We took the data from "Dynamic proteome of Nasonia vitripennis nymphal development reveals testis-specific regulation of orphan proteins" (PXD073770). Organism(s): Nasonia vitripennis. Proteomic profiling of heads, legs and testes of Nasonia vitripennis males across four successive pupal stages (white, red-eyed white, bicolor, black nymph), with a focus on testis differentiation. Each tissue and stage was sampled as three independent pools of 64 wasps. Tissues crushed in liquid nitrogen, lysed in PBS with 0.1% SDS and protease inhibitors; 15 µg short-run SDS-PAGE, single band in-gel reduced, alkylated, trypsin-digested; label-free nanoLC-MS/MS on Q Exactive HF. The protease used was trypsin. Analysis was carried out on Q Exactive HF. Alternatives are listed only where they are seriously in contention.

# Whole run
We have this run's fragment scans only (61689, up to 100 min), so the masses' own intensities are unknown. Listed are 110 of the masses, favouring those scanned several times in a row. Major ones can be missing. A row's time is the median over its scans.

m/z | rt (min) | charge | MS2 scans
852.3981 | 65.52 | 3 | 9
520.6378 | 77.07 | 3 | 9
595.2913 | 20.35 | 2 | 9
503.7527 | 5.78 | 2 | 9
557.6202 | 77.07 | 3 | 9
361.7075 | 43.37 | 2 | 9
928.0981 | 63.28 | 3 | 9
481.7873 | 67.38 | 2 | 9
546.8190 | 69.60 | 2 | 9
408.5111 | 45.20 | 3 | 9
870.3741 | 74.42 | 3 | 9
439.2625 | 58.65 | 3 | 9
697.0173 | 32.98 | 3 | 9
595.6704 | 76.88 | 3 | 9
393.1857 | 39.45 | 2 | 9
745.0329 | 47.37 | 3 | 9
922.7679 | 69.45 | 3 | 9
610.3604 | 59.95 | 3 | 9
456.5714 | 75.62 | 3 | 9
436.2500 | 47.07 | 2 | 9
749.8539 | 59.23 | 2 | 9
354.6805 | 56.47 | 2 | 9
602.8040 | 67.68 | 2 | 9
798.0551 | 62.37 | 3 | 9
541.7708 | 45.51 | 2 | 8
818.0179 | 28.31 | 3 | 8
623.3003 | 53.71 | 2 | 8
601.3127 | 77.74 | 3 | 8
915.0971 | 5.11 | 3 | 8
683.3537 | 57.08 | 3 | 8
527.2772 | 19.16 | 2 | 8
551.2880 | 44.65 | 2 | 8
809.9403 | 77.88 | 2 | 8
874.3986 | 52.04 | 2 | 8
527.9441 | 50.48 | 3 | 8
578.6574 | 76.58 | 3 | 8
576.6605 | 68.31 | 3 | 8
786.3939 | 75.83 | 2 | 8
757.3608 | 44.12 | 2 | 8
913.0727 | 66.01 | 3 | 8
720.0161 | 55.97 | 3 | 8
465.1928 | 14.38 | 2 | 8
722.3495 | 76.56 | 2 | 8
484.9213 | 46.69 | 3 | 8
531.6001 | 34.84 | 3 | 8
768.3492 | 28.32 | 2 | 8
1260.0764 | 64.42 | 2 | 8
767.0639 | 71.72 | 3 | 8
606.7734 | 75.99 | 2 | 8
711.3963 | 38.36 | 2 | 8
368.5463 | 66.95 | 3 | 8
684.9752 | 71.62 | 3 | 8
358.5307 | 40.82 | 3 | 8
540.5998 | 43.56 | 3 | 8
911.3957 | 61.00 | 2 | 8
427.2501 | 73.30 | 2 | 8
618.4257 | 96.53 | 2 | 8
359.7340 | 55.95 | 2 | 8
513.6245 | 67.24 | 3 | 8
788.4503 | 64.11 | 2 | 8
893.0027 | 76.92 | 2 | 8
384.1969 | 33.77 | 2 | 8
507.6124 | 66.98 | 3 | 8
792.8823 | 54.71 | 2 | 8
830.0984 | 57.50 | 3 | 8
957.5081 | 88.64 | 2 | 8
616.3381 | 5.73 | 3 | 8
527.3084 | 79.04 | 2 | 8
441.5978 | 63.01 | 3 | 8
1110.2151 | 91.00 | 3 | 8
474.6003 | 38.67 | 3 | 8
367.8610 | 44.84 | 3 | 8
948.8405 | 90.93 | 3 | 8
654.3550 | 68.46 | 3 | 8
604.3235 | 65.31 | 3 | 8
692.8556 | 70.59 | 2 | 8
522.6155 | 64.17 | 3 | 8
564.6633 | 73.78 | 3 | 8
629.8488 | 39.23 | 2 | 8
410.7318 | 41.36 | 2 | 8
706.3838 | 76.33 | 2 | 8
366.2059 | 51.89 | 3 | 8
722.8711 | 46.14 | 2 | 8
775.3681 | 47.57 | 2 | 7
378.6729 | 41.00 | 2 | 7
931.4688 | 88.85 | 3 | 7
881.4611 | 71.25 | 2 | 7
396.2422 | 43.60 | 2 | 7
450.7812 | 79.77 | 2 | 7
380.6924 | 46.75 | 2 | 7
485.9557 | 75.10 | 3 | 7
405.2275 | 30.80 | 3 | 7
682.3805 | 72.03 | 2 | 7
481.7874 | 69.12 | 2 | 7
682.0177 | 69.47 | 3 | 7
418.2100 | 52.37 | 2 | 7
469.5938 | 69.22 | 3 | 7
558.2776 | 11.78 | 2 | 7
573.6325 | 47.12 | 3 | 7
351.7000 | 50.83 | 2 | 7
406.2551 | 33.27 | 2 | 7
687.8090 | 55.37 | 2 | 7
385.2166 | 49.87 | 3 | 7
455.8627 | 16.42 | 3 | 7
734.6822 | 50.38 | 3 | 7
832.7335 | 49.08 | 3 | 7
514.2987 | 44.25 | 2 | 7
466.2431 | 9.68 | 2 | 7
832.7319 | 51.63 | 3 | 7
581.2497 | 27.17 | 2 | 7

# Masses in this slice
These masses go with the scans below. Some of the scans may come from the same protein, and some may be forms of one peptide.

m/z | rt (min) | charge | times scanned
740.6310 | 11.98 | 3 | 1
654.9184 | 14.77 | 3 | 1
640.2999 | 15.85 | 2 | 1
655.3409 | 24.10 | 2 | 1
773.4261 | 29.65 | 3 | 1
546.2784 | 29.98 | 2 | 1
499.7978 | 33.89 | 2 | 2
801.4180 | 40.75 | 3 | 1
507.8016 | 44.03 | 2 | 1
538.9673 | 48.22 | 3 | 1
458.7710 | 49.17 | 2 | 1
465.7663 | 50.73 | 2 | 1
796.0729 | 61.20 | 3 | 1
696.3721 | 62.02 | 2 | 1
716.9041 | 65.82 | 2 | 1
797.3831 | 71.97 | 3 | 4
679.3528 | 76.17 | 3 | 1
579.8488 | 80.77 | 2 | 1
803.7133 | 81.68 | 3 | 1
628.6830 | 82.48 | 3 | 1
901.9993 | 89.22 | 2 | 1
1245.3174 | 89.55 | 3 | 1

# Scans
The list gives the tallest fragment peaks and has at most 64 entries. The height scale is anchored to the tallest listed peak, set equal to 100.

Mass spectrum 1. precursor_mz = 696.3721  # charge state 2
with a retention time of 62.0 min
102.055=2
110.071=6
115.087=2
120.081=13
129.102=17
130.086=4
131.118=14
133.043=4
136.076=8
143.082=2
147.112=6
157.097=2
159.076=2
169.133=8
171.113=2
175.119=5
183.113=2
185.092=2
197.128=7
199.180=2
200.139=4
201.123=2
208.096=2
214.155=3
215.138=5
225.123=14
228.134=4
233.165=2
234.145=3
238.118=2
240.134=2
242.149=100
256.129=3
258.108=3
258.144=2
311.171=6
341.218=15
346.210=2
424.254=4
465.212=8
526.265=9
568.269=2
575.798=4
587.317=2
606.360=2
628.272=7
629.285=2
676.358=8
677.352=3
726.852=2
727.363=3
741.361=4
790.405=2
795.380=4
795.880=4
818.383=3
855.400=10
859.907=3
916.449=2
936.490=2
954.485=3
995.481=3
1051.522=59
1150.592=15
Assignment: IQVPVNLYC(cam)ASK
Probability: 99%
Also possible: none
Source protein: Uncharacterized protein (A0A7M7GA16)
Ion assignments: y(1)-H2O+ (129.10), y(1)-NH3+ (130.09), immonium C(cam) (133.04), immonium Y (136.08), y(1)+ (147.11), internal AS (159.08), internal VP-CO (169.13), internal VP (197.13), internal QV-CO (200.14), a(2)+ (214.16), b(2)-NH3+ (225.12), internal QV (228.13), y(2)+ (234.15), b(2)+ (242.15), internal PVN (311.17), b(3)+ (341.22), internal QVPV (424.25), y(4)+ (465.21), y(9)++ (526.27), y(10)++ (575.80), internal PVNLY (587.32), y(5)+ (628.27), y(6)+ (741.36), y(7)+ (855.40), y(9)+ (1051.52), y(10)+ (1150.59)

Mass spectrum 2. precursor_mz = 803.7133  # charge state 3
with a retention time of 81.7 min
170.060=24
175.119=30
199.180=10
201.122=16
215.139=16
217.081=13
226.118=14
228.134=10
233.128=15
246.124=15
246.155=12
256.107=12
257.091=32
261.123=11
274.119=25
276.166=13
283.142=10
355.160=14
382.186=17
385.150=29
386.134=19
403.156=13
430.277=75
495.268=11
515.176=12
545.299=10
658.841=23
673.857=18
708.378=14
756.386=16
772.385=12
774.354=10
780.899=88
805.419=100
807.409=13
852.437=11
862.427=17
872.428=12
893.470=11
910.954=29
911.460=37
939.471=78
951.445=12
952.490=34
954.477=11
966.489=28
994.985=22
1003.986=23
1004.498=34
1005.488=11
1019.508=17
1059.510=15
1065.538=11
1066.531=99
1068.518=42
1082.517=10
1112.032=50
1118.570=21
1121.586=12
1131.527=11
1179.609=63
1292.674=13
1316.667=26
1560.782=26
Assignment: WSEEGPYPFHINFPYDGVVR
Probability: 99%
Also possible: none
Source protein: Ataxin-10 (A0A7M7QHZ1)
Ion assignments: y(1)+ (175.12), internal SE (217.08), internal IN (228.13), internal PY-CO (233.13), a(2)+ (246.12), b(2)-H2O+ (256.11), internal PY (261.12), b(2)+ (274.12), internal PFH (382.19), b(3)-H2O+ (385.15), b(3)+ (403.16), y(4)+ (430.28), internal PFHI (495.27), y(5)+ (545.30), y(11)++ (658.84), y(6)+ (708.38), internal PFHINF (756.39), y(13)-NH3++ (772.39), y(13)++ (780.90), y(7)+ (805.42), y(14)++ (862.43), y(15)++ (910.95), y(15)++ iso1 (911.46), y(16)++ (939.47), y(8)+ (952.49), y(17)-H2O++ (994.99), y(17)++ (1003.99), y(18)-H2O++ (1059.51), y(9)+ (1066.53), y(18)++ (1068.52), y(19)++ (1112.03), y(10)+ (1179.61), y(11)+ (1316.67), y(13)+ (1560.78)

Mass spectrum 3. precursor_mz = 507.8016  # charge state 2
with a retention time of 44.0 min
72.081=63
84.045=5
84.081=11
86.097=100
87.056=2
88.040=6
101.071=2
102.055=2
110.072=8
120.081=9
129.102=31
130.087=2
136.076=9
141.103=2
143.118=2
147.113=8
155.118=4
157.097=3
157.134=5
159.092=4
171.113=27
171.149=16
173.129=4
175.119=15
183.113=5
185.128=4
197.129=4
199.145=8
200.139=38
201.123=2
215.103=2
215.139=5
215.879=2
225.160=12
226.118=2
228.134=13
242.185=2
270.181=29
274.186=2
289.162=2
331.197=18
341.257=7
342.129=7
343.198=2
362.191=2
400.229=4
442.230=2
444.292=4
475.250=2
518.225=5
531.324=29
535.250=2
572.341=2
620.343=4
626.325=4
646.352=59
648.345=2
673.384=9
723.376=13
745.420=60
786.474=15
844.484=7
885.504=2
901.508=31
Assignment: IGVVDSAVVR
Probability: 99%
Also possible: none
Source protein: Ataxin-10 (A0A7M7QHZ1)
Ion assignments: immonium V (72.08), immonium L/I (86.10), immonium D (88.04), internal GV-CO (129.10), a(2)+ (143.12), internal GV (157.10), b(2)+ (171.11), internal VV-CO (171.15), y(1)+ (175.12), internal VV (199.15), internal VD (215.10), a(3)+ (242.19), b(3)+ (270.18), y(2)+ (274.19), y(4)+ (444.29), y(5)+ (531.32), y(6)+ (646.35), y(7)+ (745.42), y(8)+ (844.48), y(9)+ (901.51)

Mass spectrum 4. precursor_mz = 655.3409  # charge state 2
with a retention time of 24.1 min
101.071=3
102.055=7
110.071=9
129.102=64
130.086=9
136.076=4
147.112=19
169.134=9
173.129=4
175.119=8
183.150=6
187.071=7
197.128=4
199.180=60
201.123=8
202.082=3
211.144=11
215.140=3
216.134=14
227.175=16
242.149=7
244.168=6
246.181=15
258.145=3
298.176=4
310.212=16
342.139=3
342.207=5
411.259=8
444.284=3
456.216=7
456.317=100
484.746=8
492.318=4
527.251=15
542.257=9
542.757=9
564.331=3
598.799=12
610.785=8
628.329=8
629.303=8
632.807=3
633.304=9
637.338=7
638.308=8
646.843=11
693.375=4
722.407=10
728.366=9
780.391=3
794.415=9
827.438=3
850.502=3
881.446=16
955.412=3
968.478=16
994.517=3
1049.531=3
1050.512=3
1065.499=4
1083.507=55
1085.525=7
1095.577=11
Assignment: IIDSSTENFRK
Probability: 99%
Also possible: none
Source protein: Uncharacterized protein (A0A7M7GA16)
Ion assignments: immonium E (102.06), y(1)-H2O+ (129.10), y(1)-NH3+ (130.09), y(1)+ (147.11), a(2)+ (199.18), b(2)+ (227.18), b(3)+ (342.21), y(8)++ (484.75), y(9)++ (542.26), y(9)++ iso1 (542.76), y(4)+ (564.33), y(10)++ (598.80), y(5)+ (693.38), y(6)+ (794.42), y(7)+ (881.45), y(8)+ (968.48), y(9)-H2O+ (1065.50), y(9)+ (1083.51)

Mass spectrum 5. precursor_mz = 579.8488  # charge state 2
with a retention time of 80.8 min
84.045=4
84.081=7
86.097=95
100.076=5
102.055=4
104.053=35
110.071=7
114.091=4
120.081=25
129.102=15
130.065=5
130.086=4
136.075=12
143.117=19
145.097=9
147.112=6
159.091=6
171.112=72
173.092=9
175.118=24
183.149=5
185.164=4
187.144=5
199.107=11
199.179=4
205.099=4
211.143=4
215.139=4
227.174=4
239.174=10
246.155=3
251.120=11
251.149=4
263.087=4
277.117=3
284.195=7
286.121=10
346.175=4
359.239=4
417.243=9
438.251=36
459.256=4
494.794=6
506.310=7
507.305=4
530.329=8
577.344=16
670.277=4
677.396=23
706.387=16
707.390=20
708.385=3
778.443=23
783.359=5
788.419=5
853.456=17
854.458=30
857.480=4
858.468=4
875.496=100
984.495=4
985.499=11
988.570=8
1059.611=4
Assignment: VALPTFILER
Probability: 99%
Also possible: none
Source protein: Oxysterol-binding protein (A0A7M7QYC6)
Ion assignments: immonium E-H2O (84.05), immonium L/I (86.10), immonium E (102.06), immonium F (120.08), a(2)+ (143.12), b(2)+ (171.11), y(1)+ (175.12), internal LP-CO (183.15), internal PT (199.11), internal IL-CO (199.18), internal LP (211.14), internal IL (227.17), b(3)+ (284.20), internal PTF (346.18), y(3)+ (417.24), y(7)++ (438.25), internal LPTF (459.26), y(8)++ (494.79), y(4)+ (530.33), y(5)+ (677.40), y(6)+ (778.44), y(7)-H2O+ (857.48), y(7)-NH3+ (858.47), y(7)+ (875.50), y(8)+ (988.57), y(9)+ (1059.61)
Probable co-eluting peptide: ATMFEAFLAR [z=2] - b(2)+ (173.09), y(2)+ (246.16), y(3)+ (359.24), y(4)+ (506.31), y(5)+ (577.34), y(6)+ (706.39), y(7)+ (853.46), y(8)+ (984.50)

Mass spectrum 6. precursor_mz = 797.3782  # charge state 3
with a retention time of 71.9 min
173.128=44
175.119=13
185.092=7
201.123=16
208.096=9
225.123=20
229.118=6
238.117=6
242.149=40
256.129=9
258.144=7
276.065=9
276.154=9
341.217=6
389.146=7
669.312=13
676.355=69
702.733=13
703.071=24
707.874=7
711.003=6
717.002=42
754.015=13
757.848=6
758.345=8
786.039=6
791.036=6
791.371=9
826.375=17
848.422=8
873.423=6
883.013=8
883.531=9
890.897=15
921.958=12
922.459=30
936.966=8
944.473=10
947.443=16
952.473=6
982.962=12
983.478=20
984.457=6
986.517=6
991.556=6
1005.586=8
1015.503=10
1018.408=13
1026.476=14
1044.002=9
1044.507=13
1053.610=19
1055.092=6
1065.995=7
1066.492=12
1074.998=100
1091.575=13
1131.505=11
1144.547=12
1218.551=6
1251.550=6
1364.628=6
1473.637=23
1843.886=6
Assignment: C(cam)DLQKEEDILEAFKYTEEK with an M+2 precursor
Probability: 90%
Also possible: none
Source protein: Uncharacterized protein (A0A7M7GA16)
Ion assignments: y(2)-H2O+ (258.14), b(2)+ (276.07), y(2)+ (276.15), b(3)+ (389.15), y(5)+ (669.31), precursor-NH3+++ (791.04), precursor-NH3+++ iso1 (791.37), y(7)+ (944.47), b(16)-H2O++ (983.48), y(8)+ (1015.50), b(8)+ (1018.41), b(9)+ (1131.51), y(9)+ (1144.55)

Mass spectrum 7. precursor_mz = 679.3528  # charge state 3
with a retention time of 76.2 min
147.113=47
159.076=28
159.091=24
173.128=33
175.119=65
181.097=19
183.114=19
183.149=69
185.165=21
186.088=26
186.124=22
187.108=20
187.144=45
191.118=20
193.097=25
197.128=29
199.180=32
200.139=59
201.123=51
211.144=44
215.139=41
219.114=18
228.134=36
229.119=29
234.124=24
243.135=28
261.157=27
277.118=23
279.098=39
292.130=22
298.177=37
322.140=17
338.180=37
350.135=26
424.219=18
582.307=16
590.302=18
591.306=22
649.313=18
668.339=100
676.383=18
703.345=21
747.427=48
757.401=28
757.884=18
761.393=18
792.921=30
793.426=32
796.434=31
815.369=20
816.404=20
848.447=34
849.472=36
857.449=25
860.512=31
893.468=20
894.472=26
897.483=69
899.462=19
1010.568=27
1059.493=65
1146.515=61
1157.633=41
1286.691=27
Assignment: TGYQANIEFLTKPFYGGK with an M+2 precursor
Probability: 95%
Also possible: none
Source protein: Oxysterol-binding protein (A0A7M7QYC6)
Ion assignments: y(1)+ (147.11), b(2)+ (159.08), y(2)-H2O+ (186.12), y(2)-NH3+ (187.11), y(3)+ (261.16), b(3)+ (322.14), y(4)+ (424.22), y(6)+ (668.34), y(13)++ (757.40), y(14)++ (792.92), y(14)++ iso1 (793.43), y(7)+ (796.43), y(15)-NH3++ (848.45), y(8)+ (897.48), y(9)+ (1010.57), y(10)+ (1157.63)

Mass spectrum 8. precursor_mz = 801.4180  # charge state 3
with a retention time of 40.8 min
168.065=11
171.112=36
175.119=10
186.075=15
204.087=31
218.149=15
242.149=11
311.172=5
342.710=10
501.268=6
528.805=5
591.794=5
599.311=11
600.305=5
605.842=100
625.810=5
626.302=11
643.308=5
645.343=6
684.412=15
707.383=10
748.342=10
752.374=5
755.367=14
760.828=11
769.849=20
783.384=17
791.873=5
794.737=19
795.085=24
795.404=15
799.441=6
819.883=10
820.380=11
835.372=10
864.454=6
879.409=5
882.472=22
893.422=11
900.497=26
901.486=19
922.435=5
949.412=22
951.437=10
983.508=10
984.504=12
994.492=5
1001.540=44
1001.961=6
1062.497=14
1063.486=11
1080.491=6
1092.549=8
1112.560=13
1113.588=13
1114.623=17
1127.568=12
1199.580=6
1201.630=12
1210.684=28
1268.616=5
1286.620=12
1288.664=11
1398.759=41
Assignment: EAERIPSVTESSLTTDNRPVAK with an M+2 precursor
Probability: 99%
Also possible: none
Source protein: Oxysterol-binding protein (A0A7M7QYC6)
Ion assignments: y(2)+ (218.15), y(6)++ (342.71), y(9)++ (501.27), b(11)-NH3++ (591.79), b(5)+ (599.31), b(11)++ (600.31), y(6)+ (684.41), b(7)+ (783.38), precursor-H2O+++ (794.74), precursor-NH3+++ (795.09), y(7)+ (799.44), b(8)-H2O+ (864.45), b(8)+ (882.47), y(8)+ (900.50), b(9)+ (983.51), y(9)-NH3+ (984.50), y(9)+ (1001.54), b(10)+ (1112.56), y(10)+ (1114.62), b(21)++ (1127.57), b(11)+ (1199.58), y(11)+ (1201.63), b(12)-H2O+ (1268.62), b(12)+ (1286.62), y(12)+ (1288.66)

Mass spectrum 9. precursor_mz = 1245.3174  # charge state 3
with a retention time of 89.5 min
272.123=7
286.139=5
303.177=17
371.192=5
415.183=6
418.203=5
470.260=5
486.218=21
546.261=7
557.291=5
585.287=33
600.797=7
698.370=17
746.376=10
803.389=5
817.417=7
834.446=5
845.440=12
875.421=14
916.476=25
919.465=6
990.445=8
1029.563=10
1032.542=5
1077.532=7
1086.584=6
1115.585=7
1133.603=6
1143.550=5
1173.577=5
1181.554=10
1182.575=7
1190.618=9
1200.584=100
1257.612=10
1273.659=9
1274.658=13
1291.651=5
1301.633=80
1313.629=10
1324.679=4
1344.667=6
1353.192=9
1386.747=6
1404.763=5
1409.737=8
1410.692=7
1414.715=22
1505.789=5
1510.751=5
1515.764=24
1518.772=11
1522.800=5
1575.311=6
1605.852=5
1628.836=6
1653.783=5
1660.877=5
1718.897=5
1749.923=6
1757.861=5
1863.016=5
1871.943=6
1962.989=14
Assignment: DVAEAVIFALGTPTHVQINELTITPLDETVQDARG
Probability: 99%
Also possible: none
Source protein: Uncharacterized protein (A0A7M7GA16)
Ion assignments: internal AEA (272.12), b(3)+ (286.14), y(3)+ (303.18), internal VAEA (371.19), b(4)+ (415.18), y(4)+ (418.20), internal INEL (470.26), b(5)+ (486.22), y(5)+ (546.26), a(6)+ (557.29), b(6)+ (585.29), y(11)++ (600.80), b(7)+ (698.37), y(7)+ (746.38), b(8)+ (845.44), y(8)+ (875.42), b(9)+ (916.48), y(9)+ (990.45), b(10)+ (1029.56), b(11)+ (1086.58), y(11)-H2O+ (1182.58), y(11)+ (1200.58), y(12)+ (1301.63), y(24)++ (1324.68), y(25)-NH3++ (1344.67), y(25)++ (1353.19), y(26)++ (1409.74), y(13)+ (1414.72), y(14)+ (1515.76), y(28)++ (1518.77), b(15)+ (1522.80), y(29)++ (1575.31), y(15)+ (1628.84), b(17)+ (1749.92), b(18)+ (1863.02), y(17)+ (1871.94)

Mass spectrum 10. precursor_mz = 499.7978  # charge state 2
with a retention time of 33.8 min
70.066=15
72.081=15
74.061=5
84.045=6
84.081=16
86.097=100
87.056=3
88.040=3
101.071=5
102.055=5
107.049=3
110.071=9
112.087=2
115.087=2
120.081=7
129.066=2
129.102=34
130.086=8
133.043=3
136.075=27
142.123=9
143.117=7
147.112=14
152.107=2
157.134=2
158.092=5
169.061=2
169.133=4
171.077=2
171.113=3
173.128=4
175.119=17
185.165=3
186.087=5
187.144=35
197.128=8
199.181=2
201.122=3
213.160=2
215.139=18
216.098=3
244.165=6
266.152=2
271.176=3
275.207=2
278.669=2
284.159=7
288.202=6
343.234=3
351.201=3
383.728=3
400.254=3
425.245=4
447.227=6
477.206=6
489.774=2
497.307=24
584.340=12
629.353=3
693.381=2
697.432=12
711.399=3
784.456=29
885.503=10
Assignment: ITSLSPGPVK
Probability: 99%
Also possible: none
Source protein: Uncharacterized protein (A0A7M7GA16)
Ion assignments: immonium P (70.07), immonium V (72.08), immonium T (74.06), immonium K-NH3 (84.08), immonium L/I (86.10), y(1)-H2O+ (129.10), y(1)-NH3+ (130.09), y(1)+ (147.11), internal SL-CO (173.13), a(2)+ (187.14), b(2)-H2O+ (197.13), internal SL (201.12), b(2)+ (215.14), b(3)-H2O+ (284.16), y(3)+ (343.23), internal PGPV (351.20), y(8)-H2O++ (383.73), y(4)+ (400.25), y(5)+ (497.31), y(6)+ (584.34), y(8)+ (784.46), y(9)+ (885.50)

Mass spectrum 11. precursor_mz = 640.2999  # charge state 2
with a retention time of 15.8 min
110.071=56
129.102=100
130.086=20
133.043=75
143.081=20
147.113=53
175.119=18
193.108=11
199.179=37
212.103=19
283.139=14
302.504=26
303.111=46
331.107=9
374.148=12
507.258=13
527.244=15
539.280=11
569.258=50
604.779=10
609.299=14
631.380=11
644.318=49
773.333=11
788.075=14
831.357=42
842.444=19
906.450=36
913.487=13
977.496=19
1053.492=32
Assignment: AAC(cam)AYVHNM(ox)VK
Probability: 99%
Also possible: none
Source protein: Ataxin-10 (A0A7M7QHZ1)
Ion assignments: immonium H (110.07), y(1)-H2O+ (129.10), y(1)-NH3+ (130.09), immonium C(cam) (133.04), b(2)+ (143.08), y(1)+ (147.11), b(3)+ (303.11), b(4)+ (374.15), y(4)+ (507.26), y(9)++ (569.26), y(10)++ (604.78), y(5)+ (644.32), b(7)+ (773.33), y(7)-CH4SO+ (842.44), y(7)+ (906.45), y(8)-CH4SO+ (913.49), y(8)+ (977.50)

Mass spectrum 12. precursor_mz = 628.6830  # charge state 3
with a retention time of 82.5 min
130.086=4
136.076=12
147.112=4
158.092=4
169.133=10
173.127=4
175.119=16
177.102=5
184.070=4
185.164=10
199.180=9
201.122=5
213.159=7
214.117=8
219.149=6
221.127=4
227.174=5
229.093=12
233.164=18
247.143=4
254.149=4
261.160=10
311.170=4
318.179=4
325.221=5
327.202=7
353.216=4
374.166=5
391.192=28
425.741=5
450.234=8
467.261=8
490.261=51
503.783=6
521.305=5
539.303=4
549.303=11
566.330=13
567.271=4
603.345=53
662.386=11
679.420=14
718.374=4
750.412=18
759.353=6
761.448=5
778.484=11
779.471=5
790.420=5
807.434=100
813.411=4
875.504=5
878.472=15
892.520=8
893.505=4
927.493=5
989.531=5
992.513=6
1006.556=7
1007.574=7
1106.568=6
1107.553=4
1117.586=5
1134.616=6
Assignment: VGPVNVLVNNAGFLVSER
Probability: 99%
Also possible: none
Source protein: Uncharacterized protein (A0A7M7GA16)
Ion assignments: y(1)-NH3+ (158.09), y(1)+ (175.12), internal VL-CO (185.16), internal VL (213.16), internal VN (214.12), internal NN (229.09), internal FL-CO (233.16), b(3)+ (254.15), internal FL (261.16), internal PVN (311.17), internal GFL (318.18), a(4)+ (325.22), internal NVL (327.20), b(4)+ (353.22), y(3)-NH3+ (374.17), y(3)+ (391.19), b(5)-NH3+ (450.23), b(5)+ (467.26), y(4)+ (490.26), b(6)-NH3+ (549.30), b(6)+ (566.33), y(5)+ (603.35), b(7)-NH3+ (662.39), y(6)+ (750.41), b(8)-NH3+ (761.45), b(8)+ (778.48), y(7)+ (807.43), b(9)-NH3+ (875.50), y(8)+ (878.47), b(9)+ (892.52), b(10)-NH3+ (989.53), y(9)+ (992.51), b(10)+ (1006.56), b(12)+ (1134.62)

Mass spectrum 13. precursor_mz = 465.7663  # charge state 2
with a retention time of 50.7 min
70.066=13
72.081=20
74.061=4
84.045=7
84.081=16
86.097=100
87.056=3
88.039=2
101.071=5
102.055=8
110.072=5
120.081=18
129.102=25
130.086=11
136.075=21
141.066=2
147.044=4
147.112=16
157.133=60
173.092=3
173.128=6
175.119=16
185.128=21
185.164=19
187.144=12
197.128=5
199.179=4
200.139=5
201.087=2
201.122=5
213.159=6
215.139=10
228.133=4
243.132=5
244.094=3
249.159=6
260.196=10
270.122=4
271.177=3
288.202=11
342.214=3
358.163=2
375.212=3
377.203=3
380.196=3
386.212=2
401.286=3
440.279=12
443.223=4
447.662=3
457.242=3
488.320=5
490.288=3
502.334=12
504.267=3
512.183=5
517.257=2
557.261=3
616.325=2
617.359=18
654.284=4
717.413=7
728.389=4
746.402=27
Assignment: ALEDTILR
Probability: 99%
Also possible: none
Source protein: Oxysterol-binding protein (A0A7M7QYC6)
Ion assignments: immonium T (74.06), immonium E-H2O (84.05), immonium L/I (86.10), immonium D (88.04), immonium E (102.06), a(2)+ (157.13), y(1)+ (175.12), b(2)+ (185.13), internal TI-CO (187.14), internal TI-H2O (197.13), internal TI (215.14), internal LE (243.13), y(2)-NH3+ (271.18), y(2)+ (288.20), internal LED (358.16), y(3)+ (401.29), y(4)+ (502.33), y(5)+ (617.36), y(6)-H2O+ (728.39), y(6)+ (746.40)

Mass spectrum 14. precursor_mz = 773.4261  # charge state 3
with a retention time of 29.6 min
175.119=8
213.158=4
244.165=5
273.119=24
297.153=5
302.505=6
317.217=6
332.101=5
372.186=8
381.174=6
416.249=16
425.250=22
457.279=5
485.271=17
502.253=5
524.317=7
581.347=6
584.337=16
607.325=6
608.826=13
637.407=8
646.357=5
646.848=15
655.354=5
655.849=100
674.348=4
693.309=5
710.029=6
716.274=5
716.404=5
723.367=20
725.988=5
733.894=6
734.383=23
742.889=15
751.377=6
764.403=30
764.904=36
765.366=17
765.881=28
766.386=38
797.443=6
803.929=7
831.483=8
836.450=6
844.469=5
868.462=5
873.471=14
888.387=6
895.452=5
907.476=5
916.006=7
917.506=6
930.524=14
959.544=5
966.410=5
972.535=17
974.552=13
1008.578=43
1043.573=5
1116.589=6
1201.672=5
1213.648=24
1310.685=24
Assignment: SGQVLVKPAQPPGEGVETKPATK
Probability: 90%
Also possible: none
Source protein: Dynactin subunit 4 (100120208, A0A7M6UPV5)
Ion assignments: internal VL (213.16), b(3)+ (273.12), internal PAQ (297.15), b(4)+ (372.19), internal PPGE (381.17), y(4)+ (416.25), internal KPAQ (425.25), a(5)+ (457.28), b(5)+ (485.27), b(6)+ (584.34), y(12)++ (607.33), y(13)-H2O++ (646.85), y(13)++ (655.85), b(16)-NH3++ (764.40), b(16)-NH3++ iso1 (764.90), y(16)++ (803.93), y(18)++ (917.51), y(9)+ (930.52), b(10)+ (1008.58), y(11)+ (1116.59), y(12)+ (1213.65), y(13)+ (1310.69)

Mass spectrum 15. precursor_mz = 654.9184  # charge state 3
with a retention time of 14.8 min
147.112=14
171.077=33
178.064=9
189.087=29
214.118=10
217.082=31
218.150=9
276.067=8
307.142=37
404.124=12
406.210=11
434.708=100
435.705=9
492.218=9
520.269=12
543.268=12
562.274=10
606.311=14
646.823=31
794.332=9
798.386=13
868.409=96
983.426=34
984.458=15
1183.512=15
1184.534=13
Assignment: TDC(cam)C(cam)NEAEDPNNHVC(cam)K
Probability: 99%
Also possible: none
Source protein: Ataxin-10 (A0A7M7QHZ1)
Ion assignments: y(1)+ (147.11), a(2)+ (189.09), b(2)+ (217.08), y(2)+ (307.14), internal C(cam)NE (404.12), y(3)+ (406.21), y(7)++ (434.71), y(8)++ (492.22), y(4)+ (543.27), internal PNNHV (562.27), y(7)+ (868.41), y(8)+ (983.43), y(10)+ (1183.51)

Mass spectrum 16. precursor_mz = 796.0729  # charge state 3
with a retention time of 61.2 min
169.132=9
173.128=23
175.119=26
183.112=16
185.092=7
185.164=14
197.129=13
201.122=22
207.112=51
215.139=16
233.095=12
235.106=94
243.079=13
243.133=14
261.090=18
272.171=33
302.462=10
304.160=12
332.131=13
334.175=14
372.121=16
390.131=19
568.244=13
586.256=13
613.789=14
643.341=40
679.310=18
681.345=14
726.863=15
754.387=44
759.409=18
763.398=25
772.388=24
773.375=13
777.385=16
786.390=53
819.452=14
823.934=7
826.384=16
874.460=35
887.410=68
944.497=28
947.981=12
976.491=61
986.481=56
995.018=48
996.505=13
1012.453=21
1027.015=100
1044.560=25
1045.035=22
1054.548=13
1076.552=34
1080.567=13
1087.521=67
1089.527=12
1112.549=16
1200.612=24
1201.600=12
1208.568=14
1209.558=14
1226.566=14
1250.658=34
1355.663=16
Assignment: YAVTGM(ox)TESVRNELTSLNSGIK
Probability: 90%
Also possible: none
Source protein: Uncharacterized protein (A0A7M7GA16)
Ion assignments: a(2)+ (207.11), b(2)+ (235.11), b(3)+ (334.18), y(14)++ (759.41), y(8)+ (819.45), y(15)++ (823.93), b(15)-NH3++ (826.38), y(16)++ (874.46), y(17)++ (947.98), y(18)++ (976.49), y(19)-CH4SO++ (995.02), y(19)++ (1027.02), y(10)-NH3+ (1044.56), y(20)++ (1076.55)
Probable co-eluting peptide: EMELTVDEPIEER [z=2] - y(1)+ (175.12), b(2)+ (261.09), y(2)+ (304.16), b(3)+ (390.13), y(5)+ (643.34), y(7)+ (887.41), y(8)+ (986.48), y(9)+ (1087.52), y(10)+ (1200.61)

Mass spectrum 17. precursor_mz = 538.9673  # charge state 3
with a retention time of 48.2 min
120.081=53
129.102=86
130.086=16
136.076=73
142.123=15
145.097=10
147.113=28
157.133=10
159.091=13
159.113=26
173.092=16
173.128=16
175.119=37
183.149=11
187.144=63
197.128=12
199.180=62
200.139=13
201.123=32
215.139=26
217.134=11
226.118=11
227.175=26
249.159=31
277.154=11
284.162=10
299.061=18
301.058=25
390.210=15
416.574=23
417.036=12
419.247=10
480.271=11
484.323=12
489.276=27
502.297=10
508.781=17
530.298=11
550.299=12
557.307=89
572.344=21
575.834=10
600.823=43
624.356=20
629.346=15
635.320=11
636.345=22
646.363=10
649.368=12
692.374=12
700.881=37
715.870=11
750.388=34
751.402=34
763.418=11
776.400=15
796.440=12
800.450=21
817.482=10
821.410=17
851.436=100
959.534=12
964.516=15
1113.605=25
Relative to scan 10, this peptide measures about 616.30 Da heavier. Recurring here: scan 10's b(2)+. Shifted by that mass: that scan's y(1)+ to 763.42 (y(6)+ here), y(3)+ to 959.53 (y(8)+ here), y(5)+ to 1113.61 (y(10)+ here).
Assignment: ITSLSPGPVKTDMIR
Probability: 99%
Also possible: none
Source protein: Uncharacterized protein (A0A7M7GA16)
Ion assignments: y(1)+ (175.12), a(2)+ (187.14), b(2)-H2O+ (197.13), b(2)+ (215.14), b(3)-H2O+ (284.16), y(3)+ (419.25), y(8)++ (480.27), y(9)++ (508.78), y(10)++ (557.31), y(11)++ (600.82), y(5)+ (635.32), y(13)-NH3++ (692.37), y(13)++ (700.88), y(14)++ (751.40), y(6)+ (763.42), y(8)+ (959.53), y(10)+ (1113.61)

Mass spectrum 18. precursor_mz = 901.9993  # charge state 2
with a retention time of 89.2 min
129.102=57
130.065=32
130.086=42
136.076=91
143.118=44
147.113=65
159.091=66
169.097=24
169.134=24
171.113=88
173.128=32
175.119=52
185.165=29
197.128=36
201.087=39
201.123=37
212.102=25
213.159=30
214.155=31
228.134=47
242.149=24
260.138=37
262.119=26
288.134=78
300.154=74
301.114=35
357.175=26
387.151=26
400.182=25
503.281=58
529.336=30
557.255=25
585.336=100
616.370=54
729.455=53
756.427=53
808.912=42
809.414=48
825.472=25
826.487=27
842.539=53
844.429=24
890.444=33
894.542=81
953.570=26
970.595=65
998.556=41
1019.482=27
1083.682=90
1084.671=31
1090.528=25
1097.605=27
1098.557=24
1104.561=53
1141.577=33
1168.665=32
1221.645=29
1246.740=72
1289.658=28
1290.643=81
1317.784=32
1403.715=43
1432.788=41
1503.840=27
Assignment: VAEADAYLQLLIDQIK
Probability: 99%
Also possible: none
Source protein: Oxysterol-binding protein (A0A7M7QYC6)
Ion assignments: y(1)-H2O+ (129.10), y(1)-NH3+ (130.09), immonium Y (136.08), a(2)+ (143.12), y(1)+ (147.11), b(2)+ (171.11), b(3)+ (300.15), internal IDQ (357.18), internal AEAD (387.15), y(4)+ (503.28), b(6)+ (557.26), y(5)+ (616.37), y(6)+ (729.46), y(7)+ (842.54), y(8)-NH3+ (953.57), y(8)+ (970.60), y(9)+ (1083.68), y(10)+ (1246.74), y(11)+ (1317.78), y(12)+ (1432.79), y(13)+ (1503.84)

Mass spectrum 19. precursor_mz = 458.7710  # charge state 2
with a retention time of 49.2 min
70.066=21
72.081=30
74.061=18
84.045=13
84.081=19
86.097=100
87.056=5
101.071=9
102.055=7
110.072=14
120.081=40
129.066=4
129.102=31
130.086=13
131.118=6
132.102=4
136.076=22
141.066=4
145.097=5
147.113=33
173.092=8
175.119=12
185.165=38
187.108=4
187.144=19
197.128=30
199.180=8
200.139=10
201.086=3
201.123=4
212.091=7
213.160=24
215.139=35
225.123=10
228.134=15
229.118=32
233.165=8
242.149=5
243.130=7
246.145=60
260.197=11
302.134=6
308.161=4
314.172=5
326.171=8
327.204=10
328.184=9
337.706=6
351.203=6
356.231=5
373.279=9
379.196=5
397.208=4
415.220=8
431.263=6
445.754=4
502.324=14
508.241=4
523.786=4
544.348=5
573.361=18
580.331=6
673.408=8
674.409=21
Assignment: ELTAELIK
Probability: 99%
Also possible: none
Source protein: Ataxin-10 (A0A7M7QHZ1)
Ion assignments: immonium T (74.06), immonium E-H2O (84.05), immonium K-NH3 (84.08), immonium L/I (86.10), a(1)+ (102.06), y(1)-H2O+ (129.10), y(1)-NH3+ (130.09), y(1)+ (147.11), a(2)+ (215.14), b(2)-H2O+ (225.12), y(2)+ (260.20), internal TAE (302.13), internal AEL (314.17), b(3)-H2O+ (326.17), y(6)++ (337.71), y(3)+ (373.28), b(4)-H2O+ (397.21), b(4)+ (415.22), y(4)+ (502.32), y(5)+ (573.36), y(6)+ (674.41)

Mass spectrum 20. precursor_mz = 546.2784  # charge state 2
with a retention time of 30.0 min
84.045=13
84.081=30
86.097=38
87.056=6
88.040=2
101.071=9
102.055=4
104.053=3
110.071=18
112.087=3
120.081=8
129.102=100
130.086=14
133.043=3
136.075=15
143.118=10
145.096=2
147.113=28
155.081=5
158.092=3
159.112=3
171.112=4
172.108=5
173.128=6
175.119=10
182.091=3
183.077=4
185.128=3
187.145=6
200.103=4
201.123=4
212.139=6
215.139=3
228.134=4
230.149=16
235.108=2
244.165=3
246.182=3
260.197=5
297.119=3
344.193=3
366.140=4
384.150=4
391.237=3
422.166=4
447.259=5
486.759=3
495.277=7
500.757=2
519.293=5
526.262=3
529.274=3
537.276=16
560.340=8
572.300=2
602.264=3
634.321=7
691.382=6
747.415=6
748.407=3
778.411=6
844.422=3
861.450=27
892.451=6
Assignment: QANSMLNSVK
Probability: 99%
Also possible: none
Source protein: Oxysterol-binding protein (A0A7M7QYC6)
Ion assignments: immonium Q-NH3 (84.05), immonium K-NH3 (84.08), immonium L/I (86.10), immonium N (87.06), a(1)+ (101.07), immonium M (104.05), y(1)-H2O+ (129.10), y(1)-NH3+ (130.09), y(1)+ (147.11), a(2)+ (172.11), b(2)-H2O+ (182.09), b(2)-NH3+ (183.08), b(2)+ (200.10), y(2)+ (246.18), b(3)-NH3+ (297.12), b(4)-NH3+ (384.15), y(4)+ (447.26), precursor-H2O++ (537.28), y(5)+ (560.34), y(6)+ (691.38), y(7)+ (778.41), y(8)+ (892.45)
Probable co-eluting peptide: TKNLDQMLK [z=2] - b(2)+ (230.15), y(2)+ (260.20), b(3)+ (344.19), y(3)+ (391.24), y(4)+ (519.29), b(5)+ (572.30), y(5)+ (634.32), y(7)+ (861.45)

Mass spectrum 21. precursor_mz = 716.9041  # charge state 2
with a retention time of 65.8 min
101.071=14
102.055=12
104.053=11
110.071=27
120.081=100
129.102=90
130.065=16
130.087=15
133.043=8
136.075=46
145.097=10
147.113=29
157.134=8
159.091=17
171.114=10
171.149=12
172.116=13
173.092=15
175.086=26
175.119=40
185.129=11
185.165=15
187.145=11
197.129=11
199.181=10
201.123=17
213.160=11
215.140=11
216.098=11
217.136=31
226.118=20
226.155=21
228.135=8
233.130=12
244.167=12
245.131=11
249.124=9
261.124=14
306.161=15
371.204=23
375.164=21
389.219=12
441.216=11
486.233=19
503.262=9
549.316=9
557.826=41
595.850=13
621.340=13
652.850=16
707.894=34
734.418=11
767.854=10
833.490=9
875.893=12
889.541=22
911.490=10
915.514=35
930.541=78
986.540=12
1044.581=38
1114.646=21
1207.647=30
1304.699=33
Assignment: KPYNPVLGEIFR
Probability: 99%
Also possible: none
Source protein: Oxysterol-binding protein (A0A7M7QYC6)
Ion assignments: immonium E (102.06), immonium F (120.08), immonium Y (136.08), internal LG (171.11), y(1)+ (175.12), internal VL-CO (185.17), internal PV (197.13), internal VL (213.16), b(2)+ (226.16), internal PY-CO (233.13), internal PY (261.12), b(3)-H2O+ (371.20), internal PYN (375.16), b(3)+ (389.22), b(4)-NH3+ (486.23), b(4)+ (503.26), y(5)+ (621.34), y(11)++ (652.85), precursor-H2O++ (707.89), y(6)+ (734.42), y(7)+ (833.49), y(8)+ (930.54), y(9)+ (1044.58), y(10)+ (1207.65), y(11)+ (1304.70)

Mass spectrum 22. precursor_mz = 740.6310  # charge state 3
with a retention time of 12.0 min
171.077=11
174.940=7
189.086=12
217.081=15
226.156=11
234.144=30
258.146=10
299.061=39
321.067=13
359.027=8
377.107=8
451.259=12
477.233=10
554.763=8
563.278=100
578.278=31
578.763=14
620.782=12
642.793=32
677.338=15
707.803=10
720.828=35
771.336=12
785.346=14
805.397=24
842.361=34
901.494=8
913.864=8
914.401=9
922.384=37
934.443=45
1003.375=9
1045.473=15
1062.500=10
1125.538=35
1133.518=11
Compared with scan 15, this peptide measures about 257.14 Da heavier. Recurring here: that scan's b(2)+. Shifted by that mass, divided by the ion's charge: that scan's y(7)+ to 1125.54 (y(9)+ here), y(7)++ to 563.28 (y(9)++ here), y(8)++ to 620.78 (y(10)++ here).
Assignment: TDC(cam)C(cam)NEAEDPNNHVC(cam)KEK
Probability: 90%
Also possible: none
Source protein: Ataxin-10 (A0A7M7QHZ1)
Ion assignments: a(2)+ (189.09), b(2)+ (217.08), y(2)-H2O+ (258.15), internal C(cam)C(cam) (321.07), b(3)+ (377.11), y(9)-NH3++ (554.76), y(9)++ (563.28), y(10)++ (620.78), y(12)++ (720.83), y(13)++ (785.35), y(14)++ (842.36), y(15)-NH3++ (913.86), y(15)++ (922.38), y(9)+ (1125.54)
Probable co-eluting peptide: HKDGKSEESSAQEQVTNESK [z=3] - y(2)+ (234.14), y(6)+ (677.34), y(7)+ (805.40), y(8)+ (934.44), y(9)+ (1062.50)

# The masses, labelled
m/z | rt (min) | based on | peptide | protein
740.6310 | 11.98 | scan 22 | TDC(cam)C(cam)NEAEDPNNHVC(cam)KEK | Ataxin-10 (A0A7M7QHZ1)
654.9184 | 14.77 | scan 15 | TDC(cam)C(cam)NEAEDPNNHVC(cam)K | Ataxin-10 (A0A7M7QHZ1)
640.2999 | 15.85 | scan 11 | AAC(cam)AYVHNM(ox)VK | Ataxin-10 (A0A7M7QHZ1)
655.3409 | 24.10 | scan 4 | IIDSSTENFRK | Uncharacterized protein (A0A7M7GA16)
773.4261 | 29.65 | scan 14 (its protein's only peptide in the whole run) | SGQVLVKPAQPPGEGVETKPATK | Dynactin subunit 4 (A0A7M6UPV5) (rests on one peptide)
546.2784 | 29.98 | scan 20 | QANSMLNSVK | Oxysterol-binding protein (A0A7M7QYC6)
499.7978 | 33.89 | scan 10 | ITSLSPGPVK | Uncharacterized protein (A0A7M7GA16)
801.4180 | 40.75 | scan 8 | EAERIPSVTESSLTTDNRPVAK with an M+2 precursor | Oxysterol-binding protein (A0A7M7QYC6)
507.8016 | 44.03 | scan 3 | IGVVDSAVVR | Ataxin-10 (A0A7M7QHZ1)
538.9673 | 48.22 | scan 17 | ITSLSPGPVKTDMIR | Uncharacterized protein (A0A7M7GA16)
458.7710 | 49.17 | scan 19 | ELTAELIK | Ataxin-10 (A0A7M7QHZ1)
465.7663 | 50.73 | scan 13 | ALEDTILR | Oxysterol-binding protein (A0A7M7QYC6)
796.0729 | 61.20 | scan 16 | YAVTGM(ox)TESVRNELTSLNSGIK | Uncharacterized protein (A0A7M7GA16)
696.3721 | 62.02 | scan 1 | IQVPVNLYC(cam)ASK | Uncharacterized protein (A0A7M7GA16)
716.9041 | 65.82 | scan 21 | KPYNPVLGEIFR | Oxysterol-binding protein (A0A7M7QYC6)
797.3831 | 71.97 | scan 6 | C(cam)DLQKEEDILEAFKYTEEK with an M+2 precursor | Uncharacterized protein (A0A7M7GA16)
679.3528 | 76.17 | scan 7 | TGYQANIEFLTKPFYGGK with an M+2 precursor | Oxysterol-binding protein (A0A7M7QYC6)
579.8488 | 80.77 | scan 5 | VALPTFILER | Oxysterol-binding protein (A0A7M7QYC6)
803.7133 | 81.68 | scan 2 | WSEEGPYPFHINFPYDGVVR | Ataxin-10 (A0A7M7QHZ1)
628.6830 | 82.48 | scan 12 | VGPVNVLVNNAGFLVSER | Uncharacterized protein (A0A7M7GA16)
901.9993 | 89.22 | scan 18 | VAEADAYLQLLIDQIK | Oxysterol-binding protein (A0A7M7QYC6)
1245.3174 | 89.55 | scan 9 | DVAEAVIFALGTPTHVQINELTITPLDETVQDARG | Uncharacterized protein (A0A7M7GA16)

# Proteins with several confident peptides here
- Scans 1, 4, 6, 9, 10, 12, 16 and 17: 8 peptides of Uncharacterized protein (A0A7M7GA16). These scans cover residues 95-142, 185-233 and 252-286 of its 286 residues.
- Scans 2, 3, 11, 15, 19 and 22: 6 peptides of Ataxin-10 (A0A7M7QHZ1). These scans cover residues 106-125, 202-212, 226-233, 394-411 and 492-501 of its 525 residues.
- Scans 5, 7, 8, 13, 18, 20 and 21: 7 peptides of Oxysterol-binding protein (A0A7M7QYC6). These scans cover residues 105-112, 133-148, 174-183, 301-322, 376-385, 437-448 and 570-587 of its 748 residues.